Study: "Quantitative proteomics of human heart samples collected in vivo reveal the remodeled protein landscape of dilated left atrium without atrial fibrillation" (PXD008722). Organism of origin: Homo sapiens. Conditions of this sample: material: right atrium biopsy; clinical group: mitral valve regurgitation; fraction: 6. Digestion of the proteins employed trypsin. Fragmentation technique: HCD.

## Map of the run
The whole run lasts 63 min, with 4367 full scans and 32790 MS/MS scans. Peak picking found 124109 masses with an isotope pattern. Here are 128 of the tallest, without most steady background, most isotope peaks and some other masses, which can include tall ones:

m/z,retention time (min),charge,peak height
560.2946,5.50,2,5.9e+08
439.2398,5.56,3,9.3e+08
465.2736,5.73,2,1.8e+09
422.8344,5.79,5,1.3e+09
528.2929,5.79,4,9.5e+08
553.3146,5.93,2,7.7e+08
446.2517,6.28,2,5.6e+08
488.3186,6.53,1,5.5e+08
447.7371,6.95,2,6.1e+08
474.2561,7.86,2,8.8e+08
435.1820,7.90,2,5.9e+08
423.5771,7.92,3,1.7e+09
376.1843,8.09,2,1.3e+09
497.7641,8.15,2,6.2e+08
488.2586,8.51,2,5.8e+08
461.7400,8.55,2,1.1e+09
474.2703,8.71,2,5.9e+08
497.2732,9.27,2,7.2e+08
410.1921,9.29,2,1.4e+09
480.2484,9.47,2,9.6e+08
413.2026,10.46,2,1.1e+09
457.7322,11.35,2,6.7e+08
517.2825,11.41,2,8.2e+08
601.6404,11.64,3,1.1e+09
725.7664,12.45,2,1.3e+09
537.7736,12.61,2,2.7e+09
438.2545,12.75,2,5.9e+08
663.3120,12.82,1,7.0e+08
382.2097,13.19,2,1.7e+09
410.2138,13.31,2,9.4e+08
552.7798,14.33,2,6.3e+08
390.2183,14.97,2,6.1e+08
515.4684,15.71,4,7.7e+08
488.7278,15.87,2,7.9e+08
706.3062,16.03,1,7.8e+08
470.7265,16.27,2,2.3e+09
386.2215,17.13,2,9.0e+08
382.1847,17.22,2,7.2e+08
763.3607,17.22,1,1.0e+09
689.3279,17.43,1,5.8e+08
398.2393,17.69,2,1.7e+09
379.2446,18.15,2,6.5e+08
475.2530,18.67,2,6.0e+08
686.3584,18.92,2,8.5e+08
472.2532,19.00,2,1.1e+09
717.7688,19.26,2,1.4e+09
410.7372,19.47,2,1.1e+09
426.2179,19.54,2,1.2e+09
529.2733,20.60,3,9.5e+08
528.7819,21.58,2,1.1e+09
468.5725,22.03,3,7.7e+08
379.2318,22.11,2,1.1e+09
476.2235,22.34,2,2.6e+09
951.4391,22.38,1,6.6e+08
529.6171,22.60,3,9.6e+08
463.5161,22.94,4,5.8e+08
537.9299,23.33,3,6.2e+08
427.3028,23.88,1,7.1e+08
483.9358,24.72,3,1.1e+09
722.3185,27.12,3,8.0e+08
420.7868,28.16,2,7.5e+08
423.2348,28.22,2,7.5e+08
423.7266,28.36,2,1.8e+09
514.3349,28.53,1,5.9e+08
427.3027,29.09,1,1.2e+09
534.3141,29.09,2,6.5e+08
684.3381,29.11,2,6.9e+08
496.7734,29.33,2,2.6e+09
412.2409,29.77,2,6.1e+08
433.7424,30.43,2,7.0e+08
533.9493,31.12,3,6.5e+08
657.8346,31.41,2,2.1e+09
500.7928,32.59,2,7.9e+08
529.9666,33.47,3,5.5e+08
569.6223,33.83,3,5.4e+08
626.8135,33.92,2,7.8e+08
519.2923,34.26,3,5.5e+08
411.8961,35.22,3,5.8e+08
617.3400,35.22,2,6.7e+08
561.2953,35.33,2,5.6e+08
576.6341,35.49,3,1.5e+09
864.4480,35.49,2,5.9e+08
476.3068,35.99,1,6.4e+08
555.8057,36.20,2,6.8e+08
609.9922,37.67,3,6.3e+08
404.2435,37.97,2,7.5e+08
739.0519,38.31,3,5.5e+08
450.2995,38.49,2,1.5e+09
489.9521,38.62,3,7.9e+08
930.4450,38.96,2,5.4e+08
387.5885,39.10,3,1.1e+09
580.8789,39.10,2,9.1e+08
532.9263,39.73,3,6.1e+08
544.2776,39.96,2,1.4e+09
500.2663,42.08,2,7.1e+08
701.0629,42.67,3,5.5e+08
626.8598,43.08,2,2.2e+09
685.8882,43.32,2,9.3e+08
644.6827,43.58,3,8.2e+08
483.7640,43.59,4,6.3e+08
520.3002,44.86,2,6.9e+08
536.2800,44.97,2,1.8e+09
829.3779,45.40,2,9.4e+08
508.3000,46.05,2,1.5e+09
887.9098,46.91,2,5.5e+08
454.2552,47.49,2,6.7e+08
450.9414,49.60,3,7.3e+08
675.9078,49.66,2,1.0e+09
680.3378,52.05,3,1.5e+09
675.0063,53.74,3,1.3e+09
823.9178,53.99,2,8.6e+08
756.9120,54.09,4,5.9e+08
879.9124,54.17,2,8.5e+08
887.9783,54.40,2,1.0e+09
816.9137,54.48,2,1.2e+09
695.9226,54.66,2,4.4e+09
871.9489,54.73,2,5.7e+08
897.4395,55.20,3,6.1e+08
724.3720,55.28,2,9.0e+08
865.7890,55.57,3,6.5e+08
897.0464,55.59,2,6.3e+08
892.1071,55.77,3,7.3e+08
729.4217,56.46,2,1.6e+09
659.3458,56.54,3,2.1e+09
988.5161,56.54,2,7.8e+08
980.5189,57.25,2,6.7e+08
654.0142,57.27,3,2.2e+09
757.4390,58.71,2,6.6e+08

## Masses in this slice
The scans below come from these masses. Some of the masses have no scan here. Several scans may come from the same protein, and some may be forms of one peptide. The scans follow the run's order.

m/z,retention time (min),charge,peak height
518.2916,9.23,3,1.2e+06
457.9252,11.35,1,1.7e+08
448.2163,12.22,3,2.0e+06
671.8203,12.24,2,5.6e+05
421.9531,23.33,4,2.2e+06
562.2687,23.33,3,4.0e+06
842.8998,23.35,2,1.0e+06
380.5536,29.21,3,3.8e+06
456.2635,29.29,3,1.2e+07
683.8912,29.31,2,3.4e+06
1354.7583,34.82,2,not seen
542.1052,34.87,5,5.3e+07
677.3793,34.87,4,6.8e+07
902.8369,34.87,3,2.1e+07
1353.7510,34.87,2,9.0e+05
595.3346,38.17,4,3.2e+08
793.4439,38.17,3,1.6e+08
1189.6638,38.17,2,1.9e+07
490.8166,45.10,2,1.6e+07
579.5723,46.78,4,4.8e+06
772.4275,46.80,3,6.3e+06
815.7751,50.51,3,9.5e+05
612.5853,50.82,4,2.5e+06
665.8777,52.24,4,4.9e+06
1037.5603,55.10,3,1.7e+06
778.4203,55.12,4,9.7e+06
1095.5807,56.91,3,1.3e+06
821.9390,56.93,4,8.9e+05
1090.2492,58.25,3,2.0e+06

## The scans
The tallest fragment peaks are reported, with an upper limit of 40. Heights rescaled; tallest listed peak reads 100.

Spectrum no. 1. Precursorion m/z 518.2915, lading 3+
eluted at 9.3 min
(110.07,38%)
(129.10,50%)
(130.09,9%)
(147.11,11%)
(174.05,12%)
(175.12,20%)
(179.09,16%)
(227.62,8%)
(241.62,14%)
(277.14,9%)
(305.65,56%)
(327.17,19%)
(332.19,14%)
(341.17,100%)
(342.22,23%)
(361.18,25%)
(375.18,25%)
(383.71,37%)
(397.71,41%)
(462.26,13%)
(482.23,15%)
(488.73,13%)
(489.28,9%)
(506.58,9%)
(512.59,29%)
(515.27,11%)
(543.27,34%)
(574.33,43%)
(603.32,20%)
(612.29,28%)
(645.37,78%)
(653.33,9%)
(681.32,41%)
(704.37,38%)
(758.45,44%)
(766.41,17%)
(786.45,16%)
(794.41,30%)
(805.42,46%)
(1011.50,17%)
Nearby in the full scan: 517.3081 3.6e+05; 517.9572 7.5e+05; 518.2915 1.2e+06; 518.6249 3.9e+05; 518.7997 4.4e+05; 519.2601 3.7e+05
Putative peptide: RMGHAGAIIAGGKGGAK isolated at M+1 (0.99)
Source protein: Succinate--CoA ligase [ADP/GDP-forming] subunit alpha, mitochondrial (SUCLG1, P53597)
Ion assignments:
110.07,imm(H)
129.10,y1-H2O
130.09,y1-NH3
147.11,y1
241.62,b4++
277.14,b5++
305.65,b6++
332.19,y4
341.17,b7++
397.71,b8++
482.23,b4
574.33,y7
645.37,y8
653.33,a7
681.32,b7
758.45,y9
766.41,a8
794.41,b8

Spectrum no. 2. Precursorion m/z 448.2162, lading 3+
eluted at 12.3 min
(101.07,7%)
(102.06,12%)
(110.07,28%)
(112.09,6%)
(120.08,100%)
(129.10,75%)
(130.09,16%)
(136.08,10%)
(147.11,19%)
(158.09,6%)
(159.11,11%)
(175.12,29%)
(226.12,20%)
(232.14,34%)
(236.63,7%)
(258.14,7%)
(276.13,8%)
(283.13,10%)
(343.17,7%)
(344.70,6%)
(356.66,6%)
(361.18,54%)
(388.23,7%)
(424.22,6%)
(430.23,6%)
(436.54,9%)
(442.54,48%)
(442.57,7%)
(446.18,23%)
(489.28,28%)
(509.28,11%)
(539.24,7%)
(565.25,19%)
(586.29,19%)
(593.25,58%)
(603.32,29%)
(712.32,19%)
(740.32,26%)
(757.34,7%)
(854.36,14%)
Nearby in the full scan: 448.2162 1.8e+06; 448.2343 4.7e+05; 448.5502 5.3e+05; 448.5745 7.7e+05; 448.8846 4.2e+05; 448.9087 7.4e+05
Putative peptide: C(cam)REFFNKEGR (0.99)
Source protein: Rab GTPase-activating protein 1 (RABGAP1, Q9Y3P9)
Ion assignments:
102.06,imm(E)
112.09,imm(R-NH3)
120.08,imm(F)
158.09,y1-NH3
175.12,y1
232.14,y2
236.63,y4-NH3++
258.14,int KE
343.17,y3-H2O
361.18,y3
442.54,parent-NH3+++
446.18,b3
489.28,y4
565.25,a4
586.29,y5-NH3
593.25,b4
603.32,y5
712.32,a5
740.32,b5
854.36,b6

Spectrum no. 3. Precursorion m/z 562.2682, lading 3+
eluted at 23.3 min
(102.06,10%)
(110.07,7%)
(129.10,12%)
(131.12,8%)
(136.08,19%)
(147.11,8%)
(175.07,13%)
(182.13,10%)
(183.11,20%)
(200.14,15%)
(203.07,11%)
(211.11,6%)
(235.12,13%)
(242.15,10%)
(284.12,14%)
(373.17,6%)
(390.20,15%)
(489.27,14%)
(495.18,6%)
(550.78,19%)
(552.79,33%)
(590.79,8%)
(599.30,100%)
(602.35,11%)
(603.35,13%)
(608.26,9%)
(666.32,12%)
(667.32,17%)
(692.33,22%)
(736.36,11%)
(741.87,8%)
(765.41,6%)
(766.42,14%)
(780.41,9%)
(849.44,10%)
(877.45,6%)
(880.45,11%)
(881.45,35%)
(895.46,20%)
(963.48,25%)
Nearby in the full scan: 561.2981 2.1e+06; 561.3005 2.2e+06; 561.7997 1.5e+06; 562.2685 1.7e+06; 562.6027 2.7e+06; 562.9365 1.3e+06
Putative peptide: DSVADPHNLKIC(cam)C(cam)R (0.99)
Source protein: Oxaloacetate tautomerase FAHD2A, mitochondrial (FAHD2A, Q96GK7) (or a close relative)
Ion assignments:
110.07,imm(H)
175.07,a2
203.07,b2
235.12,int PH
284.12,b3-H2O
373.17,b4
495.18,y3
550.78,y8++
590.79,y9-NH3++
599.30,y9++
608.26,y4
692.33,y11++
736.36,y5
741.87,y12++
849.44,y6
963.48,y7
Likely also present: QVEYLVNEK, 2+, precursor 561.30. Ions: y1 147.11, y3 390.20, y4 489.27, y5 602.35, y6 765.41

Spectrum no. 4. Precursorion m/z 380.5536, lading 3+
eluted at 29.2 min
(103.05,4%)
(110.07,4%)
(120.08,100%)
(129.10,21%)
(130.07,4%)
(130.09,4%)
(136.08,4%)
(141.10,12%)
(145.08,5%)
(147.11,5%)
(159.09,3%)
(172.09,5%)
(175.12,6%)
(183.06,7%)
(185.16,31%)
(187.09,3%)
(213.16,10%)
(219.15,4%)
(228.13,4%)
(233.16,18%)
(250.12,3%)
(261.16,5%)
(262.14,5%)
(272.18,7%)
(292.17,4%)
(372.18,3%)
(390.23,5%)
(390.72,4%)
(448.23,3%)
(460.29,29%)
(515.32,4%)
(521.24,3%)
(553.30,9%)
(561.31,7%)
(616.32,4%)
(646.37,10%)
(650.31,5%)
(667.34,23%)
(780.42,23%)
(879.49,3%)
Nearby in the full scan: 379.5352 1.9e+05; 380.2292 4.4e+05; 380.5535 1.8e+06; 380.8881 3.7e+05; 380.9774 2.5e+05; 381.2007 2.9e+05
Putative peptide: FLVLNYKDK (0.99)
Source protein: Prostaglandin reductase 2 (PTGR2, Q8N8N7)
Ion assignments:
120.08,imm(F)
129.10,y1-H2O
130.09,y1-NH3
136.08,imm(Y)
147.11,y1
185.16,int LV-CO
213.16,int LV
228.13,int LN
233.16,a2
261.16,b2
262.14,y2
292.17,int YK
390.23,y3
390.72,y6++
521.24,int NYKD
553.30,y4
650.31,y5-NH3
667.34,y5
780.42,y6
879.49,y7

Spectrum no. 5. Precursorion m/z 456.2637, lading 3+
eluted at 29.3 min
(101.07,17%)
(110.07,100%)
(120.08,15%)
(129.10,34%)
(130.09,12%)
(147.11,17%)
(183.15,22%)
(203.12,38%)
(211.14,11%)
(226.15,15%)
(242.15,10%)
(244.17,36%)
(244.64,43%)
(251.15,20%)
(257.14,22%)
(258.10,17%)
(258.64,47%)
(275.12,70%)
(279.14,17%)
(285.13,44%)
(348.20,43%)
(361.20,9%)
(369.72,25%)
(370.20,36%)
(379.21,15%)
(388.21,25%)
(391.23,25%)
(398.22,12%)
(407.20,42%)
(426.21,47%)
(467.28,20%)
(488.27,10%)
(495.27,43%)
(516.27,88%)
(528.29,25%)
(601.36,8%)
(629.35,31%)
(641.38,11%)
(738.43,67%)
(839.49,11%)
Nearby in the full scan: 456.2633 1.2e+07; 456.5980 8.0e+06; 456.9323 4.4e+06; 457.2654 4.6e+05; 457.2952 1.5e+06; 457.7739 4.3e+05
Putative peptide: HHLQIPIHFPK (0.99)
Source protein: Glutathione S-transferase kappa 1 (GSTK1, Q9Y2Q3)
Ion assignments:
101.07,imm(Q)
110.07,imm(H)
120.08,imm(F)
129.10,y1-H2O
130.09,y1-NH3
147.11,y1
183.15,int IP-CO
211.14,int IP
226.15,y2-H2O
242.15,int LQ
244.17,y2
251.15,int HL
257.14,int HF-CO
258.64,b4++
275.12,b2
285.13,int HF
348.20,int PIH
369.72,y6++
370.20,b3-H2O
379.21,int HLQ
388.21,b3
391.23,y3
398.22,int IHF
488.27,a4
495.27,int PIHF
516.27,b4
528.29,y4
601.36,a5
629.35,b5
641.38,y5
738.43,y6
839.49,b7

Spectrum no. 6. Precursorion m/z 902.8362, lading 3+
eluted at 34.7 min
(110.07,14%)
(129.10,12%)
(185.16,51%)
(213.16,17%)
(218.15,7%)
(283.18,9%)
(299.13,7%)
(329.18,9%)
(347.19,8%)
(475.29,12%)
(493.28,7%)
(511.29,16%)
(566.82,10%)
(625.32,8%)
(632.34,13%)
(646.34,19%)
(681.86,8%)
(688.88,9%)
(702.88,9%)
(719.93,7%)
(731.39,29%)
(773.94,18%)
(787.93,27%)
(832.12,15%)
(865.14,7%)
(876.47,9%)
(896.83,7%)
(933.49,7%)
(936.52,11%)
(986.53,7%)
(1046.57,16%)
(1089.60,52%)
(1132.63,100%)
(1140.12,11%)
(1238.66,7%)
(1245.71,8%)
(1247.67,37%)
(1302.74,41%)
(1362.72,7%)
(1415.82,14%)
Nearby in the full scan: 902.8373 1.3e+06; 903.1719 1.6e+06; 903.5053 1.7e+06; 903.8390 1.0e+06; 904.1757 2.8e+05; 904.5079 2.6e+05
Putative peptide: LVGGTTPGKGGQTHLGLPVFNTVKEAK (0.90)
Source protein: Succinate--CoA ligase [ADP/GDP-forming] subunit alpha, mitochondrial (SUCLG1, P53597)
Ion assignments:
110.07,imm(H)
129.10,y1-H2O
185.16,a2
213.16,b2
218.15,y2
283.18,int PGK
329.18,y3-H2O
347.19,y3
475.29,y4
511.29,b6-H2O
566.82,y10++
646.34,b14++
702.88,b15++
731.39,b16++
787.93,b17++
832.12,y25+++
865.14,y26+++
896.83,parent-H2O+++
936.52,y8
1089.60,y21++
1132.63,y10
1140.12,y22++
1238.66,y25-H2O++
1245.71,y11
1247.67,y25++
1302.74,y12
1415.82,y13

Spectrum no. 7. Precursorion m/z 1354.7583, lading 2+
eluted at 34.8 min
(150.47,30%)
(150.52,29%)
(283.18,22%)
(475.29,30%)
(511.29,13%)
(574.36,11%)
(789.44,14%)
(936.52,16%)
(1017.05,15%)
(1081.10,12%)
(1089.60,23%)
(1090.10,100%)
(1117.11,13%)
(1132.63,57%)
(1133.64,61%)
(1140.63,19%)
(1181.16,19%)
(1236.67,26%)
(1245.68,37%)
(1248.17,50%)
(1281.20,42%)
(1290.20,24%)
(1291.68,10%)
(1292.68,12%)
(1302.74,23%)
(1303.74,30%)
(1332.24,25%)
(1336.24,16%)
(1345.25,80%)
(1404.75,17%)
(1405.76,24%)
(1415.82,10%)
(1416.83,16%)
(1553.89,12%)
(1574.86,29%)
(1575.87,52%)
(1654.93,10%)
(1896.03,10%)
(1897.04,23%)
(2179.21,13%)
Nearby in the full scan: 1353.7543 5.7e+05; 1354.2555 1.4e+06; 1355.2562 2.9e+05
Putative peptide: LVGGTTPGKGGQTHLGLPVFNTVKEAK isolated at M+2 (0.90)
Source protein: Succinate--CoA ligase [ADP/GDP-forming] subunit alpha, mitochondrial (SUCLG1, P53597)
Ion assignments:
283.18,int PGK
475.29,y4
511.29,b6-H2O
574.36,y5
789.44,y7
936.52,y8
1089.60,y21++
1090.10,y21++ 13C
1132.63,y10
1133.64,y10 13C
1236.67,b25-NH3++
1291.68,b14
1292.68,b14 13C
1302.74,y12
1303.74,y12 13C
1345.25,parent-NH3++
1404.75,b15
1405.76,b15 13C
1415.82,y13
1416.83,y13 13C
1574.86,b17
1575.87,b17 13C
1896.03,y18
1897.04,y18 13C

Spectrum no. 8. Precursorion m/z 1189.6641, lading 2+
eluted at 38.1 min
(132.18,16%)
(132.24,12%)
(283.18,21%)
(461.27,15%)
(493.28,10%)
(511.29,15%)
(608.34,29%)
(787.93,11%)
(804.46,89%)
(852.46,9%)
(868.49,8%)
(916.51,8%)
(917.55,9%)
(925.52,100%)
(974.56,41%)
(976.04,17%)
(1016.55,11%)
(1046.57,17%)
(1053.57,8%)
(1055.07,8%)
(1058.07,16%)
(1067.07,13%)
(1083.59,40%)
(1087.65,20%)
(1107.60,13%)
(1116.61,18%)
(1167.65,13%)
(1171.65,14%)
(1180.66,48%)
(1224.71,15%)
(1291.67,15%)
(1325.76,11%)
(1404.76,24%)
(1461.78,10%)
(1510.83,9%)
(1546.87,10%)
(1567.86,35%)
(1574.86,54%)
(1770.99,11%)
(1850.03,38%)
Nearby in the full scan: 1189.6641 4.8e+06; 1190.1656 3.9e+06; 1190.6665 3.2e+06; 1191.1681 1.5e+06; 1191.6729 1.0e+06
Compared with scan 6, the neutral mass is about 328.17 Da lighter. The peaks in common include scan 6's b17++. Shifted by that mass: that scan's y8 to 608.34 (y5 here), y10 to 804.46 (y7 here), y11 to 917.55 (y8 here), y12 to 974.56 (y9 here), y13 to 1087.65 (y10 here).
Putative peptide: LVGGTTPGKGGQTHLGLPVFNTVK (0.99)
Source protein: Succinate--CoA ligase [ADP/GDP-forming] subunit alpha, mitochondrial (SUCLG1, P53597)
Ion assignments:
283.18,int PGK
461.27,y4
511.29,b6-H2O
608.34,y5
787.93,b17++
804.46,y7
868.49,b10
916.51,y18-H2O++
917.55,y8
925.52,b11
974.56,y9
976.04,y19++
1016.55,b21++
1053.57,b12
1055.07,y21++
1058.07,b22-H2O++
1067.07,b22++
1083.59,y22++
1087.65,y10
1107.60,b23-H2O++
1116.61,b23++
1180.66,parent-H2O++
1224.71,y11
1291.67,b14
1325.76,y12
1404.76,b15
1461.78,b16
1510.83,y14
1546.87,a17
1567.86,y15
1574.86,b17
1770.99,b19
1850.03,y18

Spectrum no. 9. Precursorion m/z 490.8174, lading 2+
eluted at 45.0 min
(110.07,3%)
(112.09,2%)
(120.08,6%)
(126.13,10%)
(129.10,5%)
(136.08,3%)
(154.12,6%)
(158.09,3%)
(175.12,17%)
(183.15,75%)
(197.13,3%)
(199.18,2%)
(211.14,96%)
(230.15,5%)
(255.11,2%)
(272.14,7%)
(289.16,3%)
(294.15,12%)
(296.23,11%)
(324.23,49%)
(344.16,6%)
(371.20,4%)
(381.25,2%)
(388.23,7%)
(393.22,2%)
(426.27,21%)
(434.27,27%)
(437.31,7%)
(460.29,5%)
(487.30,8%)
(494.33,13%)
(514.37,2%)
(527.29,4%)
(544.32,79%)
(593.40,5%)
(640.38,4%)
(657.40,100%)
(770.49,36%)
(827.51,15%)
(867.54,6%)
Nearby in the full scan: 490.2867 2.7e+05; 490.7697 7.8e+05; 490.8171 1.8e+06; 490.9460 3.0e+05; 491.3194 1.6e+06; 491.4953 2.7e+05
Putative peptide: PLLLQLQR (0.70) / something else (0.30)
Ion assignments:
112.09,imm(R-NH3)
158.09,y1-NH3
175.12,y1
183.15,a2
211.14,b2
296.23,a3
324.23,b3
437.31,b4
527.29,y4-NH3
544.32,y4
640.38,y5-NH3
657.40,y5
770.49,y6

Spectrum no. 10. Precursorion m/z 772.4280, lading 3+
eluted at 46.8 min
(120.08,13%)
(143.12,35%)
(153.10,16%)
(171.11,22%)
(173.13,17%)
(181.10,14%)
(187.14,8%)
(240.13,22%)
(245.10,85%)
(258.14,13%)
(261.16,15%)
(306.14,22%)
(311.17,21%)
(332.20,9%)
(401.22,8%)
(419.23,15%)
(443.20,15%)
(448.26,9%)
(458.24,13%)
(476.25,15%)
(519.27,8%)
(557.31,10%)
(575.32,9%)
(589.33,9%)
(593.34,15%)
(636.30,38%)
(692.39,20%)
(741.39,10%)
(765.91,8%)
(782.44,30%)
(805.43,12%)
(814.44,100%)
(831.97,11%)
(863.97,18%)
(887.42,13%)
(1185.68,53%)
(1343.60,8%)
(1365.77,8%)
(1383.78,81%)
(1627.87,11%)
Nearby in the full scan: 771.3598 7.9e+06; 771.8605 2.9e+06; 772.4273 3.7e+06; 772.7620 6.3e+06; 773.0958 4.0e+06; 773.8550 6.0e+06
Putative peptide: GISAFLVPM(ox)PTPGLTLGKKEDK (0.90)
Source protein: Short-chain specific acyl-CoA dehydrogenase, mitochondrial (ACADS, P16219)
Ion assignments:
120.08,imm(F)
143.12,a2
153.10,b2-H2O
171.11,b2
240.13,b3-H2O
245.10,int PM(ox)
258.14,b3
261.16,int FL
306.14,int SAF
311.17,b4-H2O
332.20,int AFL
419.23,int ISAF
443.20,int PM(ox)PT
448.26,a5
458.24,b5-H2O
476.25,b5
519.27,y4
589.33,b6
593.34,y11++
692.39,y13++
765.91,y14++
782.44,y15-CH4SO++
805.43,y15-H2O++
814.44,y15++
831.97,y16-CH4SO++
863.97,y16++
1185.68,y11
1365.77,y13-H2O
1383.78,y13
1627.87,y15

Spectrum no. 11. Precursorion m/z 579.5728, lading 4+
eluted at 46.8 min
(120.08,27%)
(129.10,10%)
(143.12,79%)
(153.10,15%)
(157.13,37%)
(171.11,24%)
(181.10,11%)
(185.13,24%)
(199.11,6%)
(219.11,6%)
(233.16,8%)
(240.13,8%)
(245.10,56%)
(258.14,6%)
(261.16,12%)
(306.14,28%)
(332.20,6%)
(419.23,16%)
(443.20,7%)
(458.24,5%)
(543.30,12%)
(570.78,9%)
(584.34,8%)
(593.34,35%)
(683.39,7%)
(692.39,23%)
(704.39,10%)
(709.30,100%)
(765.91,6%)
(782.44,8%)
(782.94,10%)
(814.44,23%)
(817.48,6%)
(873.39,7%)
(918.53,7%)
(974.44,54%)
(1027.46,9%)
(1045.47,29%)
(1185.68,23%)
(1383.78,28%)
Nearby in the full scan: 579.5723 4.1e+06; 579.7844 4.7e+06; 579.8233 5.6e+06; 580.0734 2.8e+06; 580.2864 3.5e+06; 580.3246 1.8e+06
The same neutral mass as scan 10, at another charge and at about the same time. Shared peaks include that scan's b2, b3, y11, y11++, y13, y13++, y14++ and y15++.
Putative peptide: GISAFLVPM(ox)PTPGLTLGKKEDK (0.90)
Source protein: Short-chain specific acyl-CoA dehydrogenase, mitochondrial (ACADS, P16219)
Ion assignments:
120.08,imm(F)
129.10,y1-H2O
143.12,a2
153.10,b2-H2O
171.11,b2
181.10,int PT-H2O
199.11,int PT
219.11,int AF
233.16,int FL-CO
240.13,b3-H2O
245.10,int PM(ox)
258.14,b3
261.16,int FL
306.14,int SAF
332.20,int AFL
419.23,int ISAF
443.20,int PM(ox)PT
458.24,b5-H2O
543.30,y15+++
584.34,y11-H2O++
593.34,y11++
683.39,y13-H2O++
692.39,y13++
704.39,y6
765.91,y14++
782.44,y15-CH4SO++
782.94,y15-CH4SO++ 13C
814.44,y15++
817.48,y7
918.53,y8
1185.68,y11
1383.78,y13

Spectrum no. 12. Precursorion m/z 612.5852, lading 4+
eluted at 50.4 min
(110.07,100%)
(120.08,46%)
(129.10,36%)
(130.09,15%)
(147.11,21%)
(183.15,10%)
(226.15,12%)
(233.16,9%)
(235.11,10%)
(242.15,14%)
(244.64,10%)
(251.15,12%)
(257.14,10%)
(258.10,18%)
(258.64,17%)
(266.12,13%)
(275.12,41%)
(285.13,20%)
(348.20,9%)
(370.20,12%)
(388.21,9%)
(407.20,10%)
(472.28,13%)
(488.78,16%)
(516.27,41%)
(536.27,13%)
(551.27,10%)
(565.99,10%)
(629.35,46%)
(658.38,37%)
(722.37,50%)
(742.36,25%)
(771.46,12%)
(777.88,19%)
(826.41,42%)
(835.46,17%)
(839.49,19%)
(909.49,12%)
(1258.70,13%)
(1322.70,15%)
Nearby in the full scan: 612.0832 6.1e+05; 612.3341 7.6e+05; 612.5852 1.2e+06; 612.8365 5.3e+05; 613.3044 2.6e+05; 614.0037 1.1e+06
Putative peptide: HHLQIPIHFPKDFLSVM(ox)LEK isolated at M+2 (0.99)
Source protein: Glutathione S-transferase kappa 1 (GSTK1, Q9Y2Q3)
Ion assignments:
110.07,imm(H)
120.08,imm(F)
129.10,y1-H2O
130.09,y1-NH3
147.11,y1
226.15,int PK
242.15,int LQ
251.15,int HL
257.14,int HF-CO
258.64,b4++
275.12,b2
285.13,int HF
348.20,int PIH
370.20,b3-H2O
388.21,b3
472.28,y4-CH4SO
488.78,b8++
516.27,b4
536.27,y4
629.35,b5
658.38,y6-CH4SO
722.37,y6
771.46,y7-CH4SO
835.46,y7
839.49,b7
1258.70,y11-CH4SO
1322.70,y11

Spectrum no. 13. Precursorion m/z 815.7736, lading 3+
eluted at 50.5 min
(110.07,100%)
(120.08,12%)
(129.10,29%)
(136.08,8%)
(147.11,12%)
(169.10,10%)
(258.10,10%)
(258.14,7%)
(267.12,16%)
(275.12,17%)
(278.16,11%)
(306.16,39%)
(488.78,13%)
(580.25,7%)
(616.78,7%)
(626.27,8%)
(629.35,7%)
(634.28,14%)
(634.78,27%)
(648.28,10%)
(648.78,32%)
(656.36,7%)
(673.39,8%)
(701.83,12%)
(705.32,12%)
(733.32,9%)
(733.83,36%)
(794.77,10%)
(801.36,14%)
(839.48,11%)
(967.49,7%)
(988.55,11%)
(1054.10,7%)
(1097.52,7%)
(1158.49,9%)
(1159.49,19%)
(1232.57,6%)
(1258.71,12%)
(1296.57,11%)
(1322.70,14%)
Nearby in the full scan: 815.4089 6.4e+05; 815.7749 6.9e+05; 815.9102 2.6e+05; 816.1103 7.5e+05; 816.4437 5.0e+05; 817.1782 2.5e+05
Compared with scan 5, the neutral mass is about 1078.53 Da heavier. Shared peaks include scan 5's b2, b5, b7 and y1. Moved by the same mass: that scan's y2 to 1322.70 (y11 here).
Putative peptide: HHLQIPIHFPKDFLSVM(ox)LEK (0.90)
Source protein: Glutathione S-transferase kappa 1 (GSTK1, Q9Y2Q3)
Ion assignments:
110.07,imm(H)
120.08,imm(F)
129.10,y1-H2O
147.11,y1
258.14,y2-H2O
275.12,b2
488.78,b8++
629.35,b5
839.48,b7
1258.71,y11-CH4SO
1322.70,y11

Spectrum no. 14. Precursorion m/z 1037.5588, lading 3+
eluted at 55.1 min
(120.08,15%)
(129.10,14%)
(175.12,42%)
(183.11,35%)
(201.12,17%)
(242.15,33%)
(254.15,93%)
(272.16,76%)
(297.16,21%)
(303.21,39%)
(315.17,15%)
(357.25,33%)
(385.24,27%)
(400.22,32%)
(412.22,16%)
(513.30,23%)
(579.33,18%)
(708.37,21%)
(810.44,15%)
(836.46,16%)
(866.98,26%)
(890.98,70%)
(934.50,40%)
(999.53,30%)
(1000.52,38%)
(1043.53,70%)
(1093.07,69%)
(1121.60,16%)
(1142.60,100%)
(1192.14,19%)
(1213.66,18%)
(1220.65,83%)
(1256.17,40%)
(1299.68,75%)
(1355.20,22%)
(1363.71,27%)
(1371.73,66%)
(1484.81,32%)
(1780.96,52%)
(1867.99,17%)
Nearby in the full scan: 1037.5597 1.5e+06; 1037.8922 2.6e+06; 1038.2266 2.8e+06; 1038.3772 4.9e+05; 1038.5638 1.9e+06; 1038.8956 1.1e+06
Putative peptide: ISALQSAGVVVSMSPAQLGTTIYKEFEKR (0.99)
Source protein: Succinate--CoA ligase [ADP/GDP-forming] subunit alpha, mitochondrial (SUCLG1, P53597)
Ion assignments:
120.08,imm(F)
175.12,y1
183.11,b2-H2O
201.12,b2
242.15,int LQ
254.15,b3-H2O
272.16,b3
297.16,int PAQ
303.21,y2
315.17,int SAGV
357.25,a4
385.24,b4
400.22,int SALQ
513.30,b5
579.33,y4
708.37,y5
810.44,b9-NH3
836.46,y6
890.98,y15++
934.50,y16++
999.53,y7
1000.52,y7 13C
1043.53,y18++
1093.07,y19++
1142.60,y20++
1192.14,y21++
1213.66,y9
1220.65,y22++
1256.17,y23++
1299.68,y24++
1355.20,y25-NH3++
1363.71,y25++
1371.73,y11
1484.81,y12
1780.96,y15
1867.99,y16

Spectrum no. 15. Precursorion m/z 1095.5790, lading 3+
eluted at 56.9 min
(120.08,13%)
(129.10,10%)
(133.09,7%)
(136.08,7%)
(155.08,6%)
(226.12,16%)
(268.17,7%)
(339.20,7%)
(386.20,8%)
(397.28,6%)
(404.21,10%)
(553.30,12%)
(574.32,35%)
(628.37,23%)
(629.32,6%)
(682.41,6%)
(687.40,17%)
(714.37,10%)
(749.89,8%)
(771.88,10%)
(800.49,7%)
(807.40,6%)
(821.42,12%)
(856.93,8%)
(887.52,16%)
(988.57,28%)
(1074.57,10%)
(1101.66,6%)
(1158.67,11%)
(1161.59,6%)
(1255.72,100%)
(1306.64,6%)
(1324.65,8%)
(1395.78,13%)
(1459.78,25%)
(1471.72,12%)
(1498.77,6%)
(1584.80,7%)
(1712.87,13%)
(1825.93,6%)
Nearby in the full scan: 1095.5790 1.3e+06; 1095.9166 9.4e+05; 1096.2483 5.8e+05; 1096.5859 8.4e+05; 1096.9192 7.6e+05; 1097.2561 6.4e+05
Putative peptide: VDPQLVDGHLSYFLGAIGM(ox)PGLTSLIGIQEK (0.99)
Source protein: Prostaglandin reductase 2 (PTGR2, Q8N8N7)
Ion assignments:
120.08,imm(F)
129.10,y1-H2O
136.08,imm(Y)
155.08,int PG
226.12,int PQ
268.17,int PGL
339.20,int PQL
386.20,y3-H2O
397.28,int LIGI
404.21,y3
553.30,b5
574.32,y5
628.37,y12++
687.40,y6
800.49,y7
821.42,b15++
856.93,b16++
887.52,y8
988.57,y9
1101.66,y10
1158.67,y11
1161.59,b11
1255.72,y12
1306.64,b12-H2O
1324.65,b12
1395.78,y14-CH4SO
1459.78,y14
1471.72,b13
1584.80,b14
1712.87,b16
1825.93,b17

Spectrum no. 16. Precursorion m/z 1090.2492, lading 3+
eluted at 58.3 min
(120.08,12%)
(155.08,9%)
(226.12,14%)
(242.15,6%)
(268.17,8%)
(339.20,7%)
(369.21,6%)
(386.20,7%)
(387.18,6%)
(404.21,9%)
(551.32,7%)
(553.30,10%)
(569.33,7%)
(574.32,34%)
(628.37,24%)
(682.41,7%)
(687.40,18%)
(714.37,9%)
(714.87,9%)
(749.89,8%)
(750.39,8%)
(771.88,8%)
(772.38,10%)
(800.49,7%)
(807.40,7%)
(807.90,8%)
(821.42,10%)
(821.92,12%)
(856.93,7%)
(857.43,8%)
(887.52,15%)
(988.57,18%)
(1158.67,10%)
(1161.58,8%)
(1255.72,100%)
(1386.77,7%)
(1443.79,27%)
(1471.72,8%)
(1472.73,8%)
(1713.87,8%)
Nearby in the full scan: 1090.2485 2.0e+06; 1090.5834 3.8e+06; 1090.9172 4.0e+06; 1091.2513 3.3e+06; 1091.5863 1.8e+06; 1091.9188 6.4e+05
Compared with scan 15, the neutral mass is about 15.99 Da lighter. Shared peaks include scan 15's y5, y6, y7, y8, y9, y11, y12 and y12++. Shifted by that mass: that scan's y14 to 1443.79.
Putative peptide: VDPQLVDGHLSYFLGAIGMPGLTSLIGIQEK (0.99)
Source protein: Prostaglandin reductase 2 (PTGR2, Q8N8N7)
Ion assignments:
120.08,imm(F)
155.08,int PG
226.12,int PQ
242.15,int QL
268.17,int PGL
339.20,int PQL
369.21,int PGLT
386.20,y3-H2O
387.18,y3-NH3
404.21,y3
553.30,b5
569.33,int PGLTSL
574.32,y5
628.37,y12++
687.40,y6
800.49,y7
821.42,b15++
821.92,b15++ 13C
856.93,b16++
857.43,b16++ 13C
887.52,y8
988.57,y9
1158.67,y11
1161.58,b11
1255.72,y12
1386.77,y13
1443.79,y14
1471.72,b13
1472.73,b13 13C

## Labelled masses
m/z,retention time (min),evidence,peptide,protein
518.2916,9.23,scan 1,RMGHAGAIIAGGKGGAK isolated at M+1,SUCLG1
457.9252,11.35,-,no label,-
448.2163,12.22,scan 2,C(cam)REFFNKEGR,RABGAP1
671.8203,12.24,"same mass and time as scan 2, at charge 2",C(cam)REFFNKEGR,RABGAP1
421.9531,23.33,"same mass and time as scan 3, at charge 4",DSVADPHNLKIC(cam)C(cam)R,FAHD2A (or a close relative)
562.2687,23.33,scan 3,DSVADPHNLKIC(cam)C(cam)R,FAHD2A (or a close relative)
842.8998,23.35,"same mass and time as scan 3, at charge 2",DSVADPHNLKIC(cam)C(cam)R,FAHD2A (or a close relative)
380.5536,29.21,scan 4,FLVLNYKDK,PTGR2
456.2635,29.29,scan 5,HHLQIPIHFPK,GSTK1
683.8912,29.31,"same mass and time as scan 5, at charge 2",HHLQIPIHFPK,GSTK1
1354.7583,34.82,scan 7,LVGGTTPGKGGQTHLGLPVFNTVKEAK isolated at M+2,SUCLG1
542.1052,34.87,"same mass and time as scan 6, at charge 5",LVGGTTPGKGGQTHLGLPVFNTVKEAK,SUCLG1
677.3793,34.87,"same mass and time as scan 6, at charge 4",LVGGTTPGKGGQTHLGLPVFNTVKEAK,SUCLG1
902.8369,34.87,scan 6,LVGGTTPGKGGQTHLGLPVFNTVKEAK,SUCLG1
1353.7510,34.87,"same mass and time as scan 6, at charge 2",LVGGTTPGKGGQTHLGLPVFNTVKEAK,SUCLG1
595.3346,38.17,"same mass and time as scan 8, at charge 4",LVGGTTPGKGGQTHLGLPVFNTVK,SUCLG1
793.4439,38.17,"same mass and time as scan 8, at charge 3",LVGGTTPGKGGQTHLGLPVFNTVK,SUCLG1
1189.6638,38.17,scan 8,LVGGTTPGKGGQTHLGLPVFNTVK,SUCLG1
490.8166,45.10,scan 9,PLLLQLQR (uncertain),-
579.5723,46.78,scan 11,GISAFLVPM(ox)PTPGLTLGKKEDK,ACADS
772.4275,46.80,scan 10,GISAFLVPM(ox)PTPGLTLGKKEDK,ACADS
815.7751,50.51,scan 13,HHLQIPIHFPKDFLSVM(ox)LEK,GSTK1
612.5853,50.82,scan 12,HHLQIPIHFPKDFLSVM(ox)LEK isolated at M+2,GSTK1
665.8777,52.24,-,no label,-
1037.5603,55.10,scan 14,ISALQSAGVVVSMSPAQLGTTIYKEFEKR,SUCLG1
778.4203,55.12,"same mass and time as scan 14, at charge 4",ISALQSAGVVVSMSPAQLGTTIYKEFEKR,SUCLG1
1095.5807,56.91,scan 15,VDPQLVDGHLSYFLGAIGM(ox)PGLTSLIGIQEK,PTGR2
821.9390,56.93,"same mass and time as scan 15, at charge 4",VDPQLVDGHLSYFLGAIGM(ox)PGLTSLIGIQEK,PTGR2
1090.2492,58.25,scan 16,VDPQLVDGHLSYFLGAIGMPGLTSLIGIQEK,PTGR2

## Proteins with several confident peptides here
- Scans 1, 6, 7, 8 and 14: 4 peptides of Succinate--CoA ligase [ADP/GDP-forming] subunit alpha, mitochondrial (SUCLG1, P53597). These scans cover residues 82-108, 296-312 and 315-343 of its 346 residues.
- Scans 4, 15 and 16: 2 peptides of Prostaglandin reductase 2 (PTGR2, Q8N8N7). These scans cover residues 117-147 and 287-295 of its 351 residues.
- Scans 5, 12 and 13: 2 peptides of Glutathione S-transferase kappa 1 (GSTK1, Q9Y2Q3). These scans cover residues 75-94 of its 226 residues.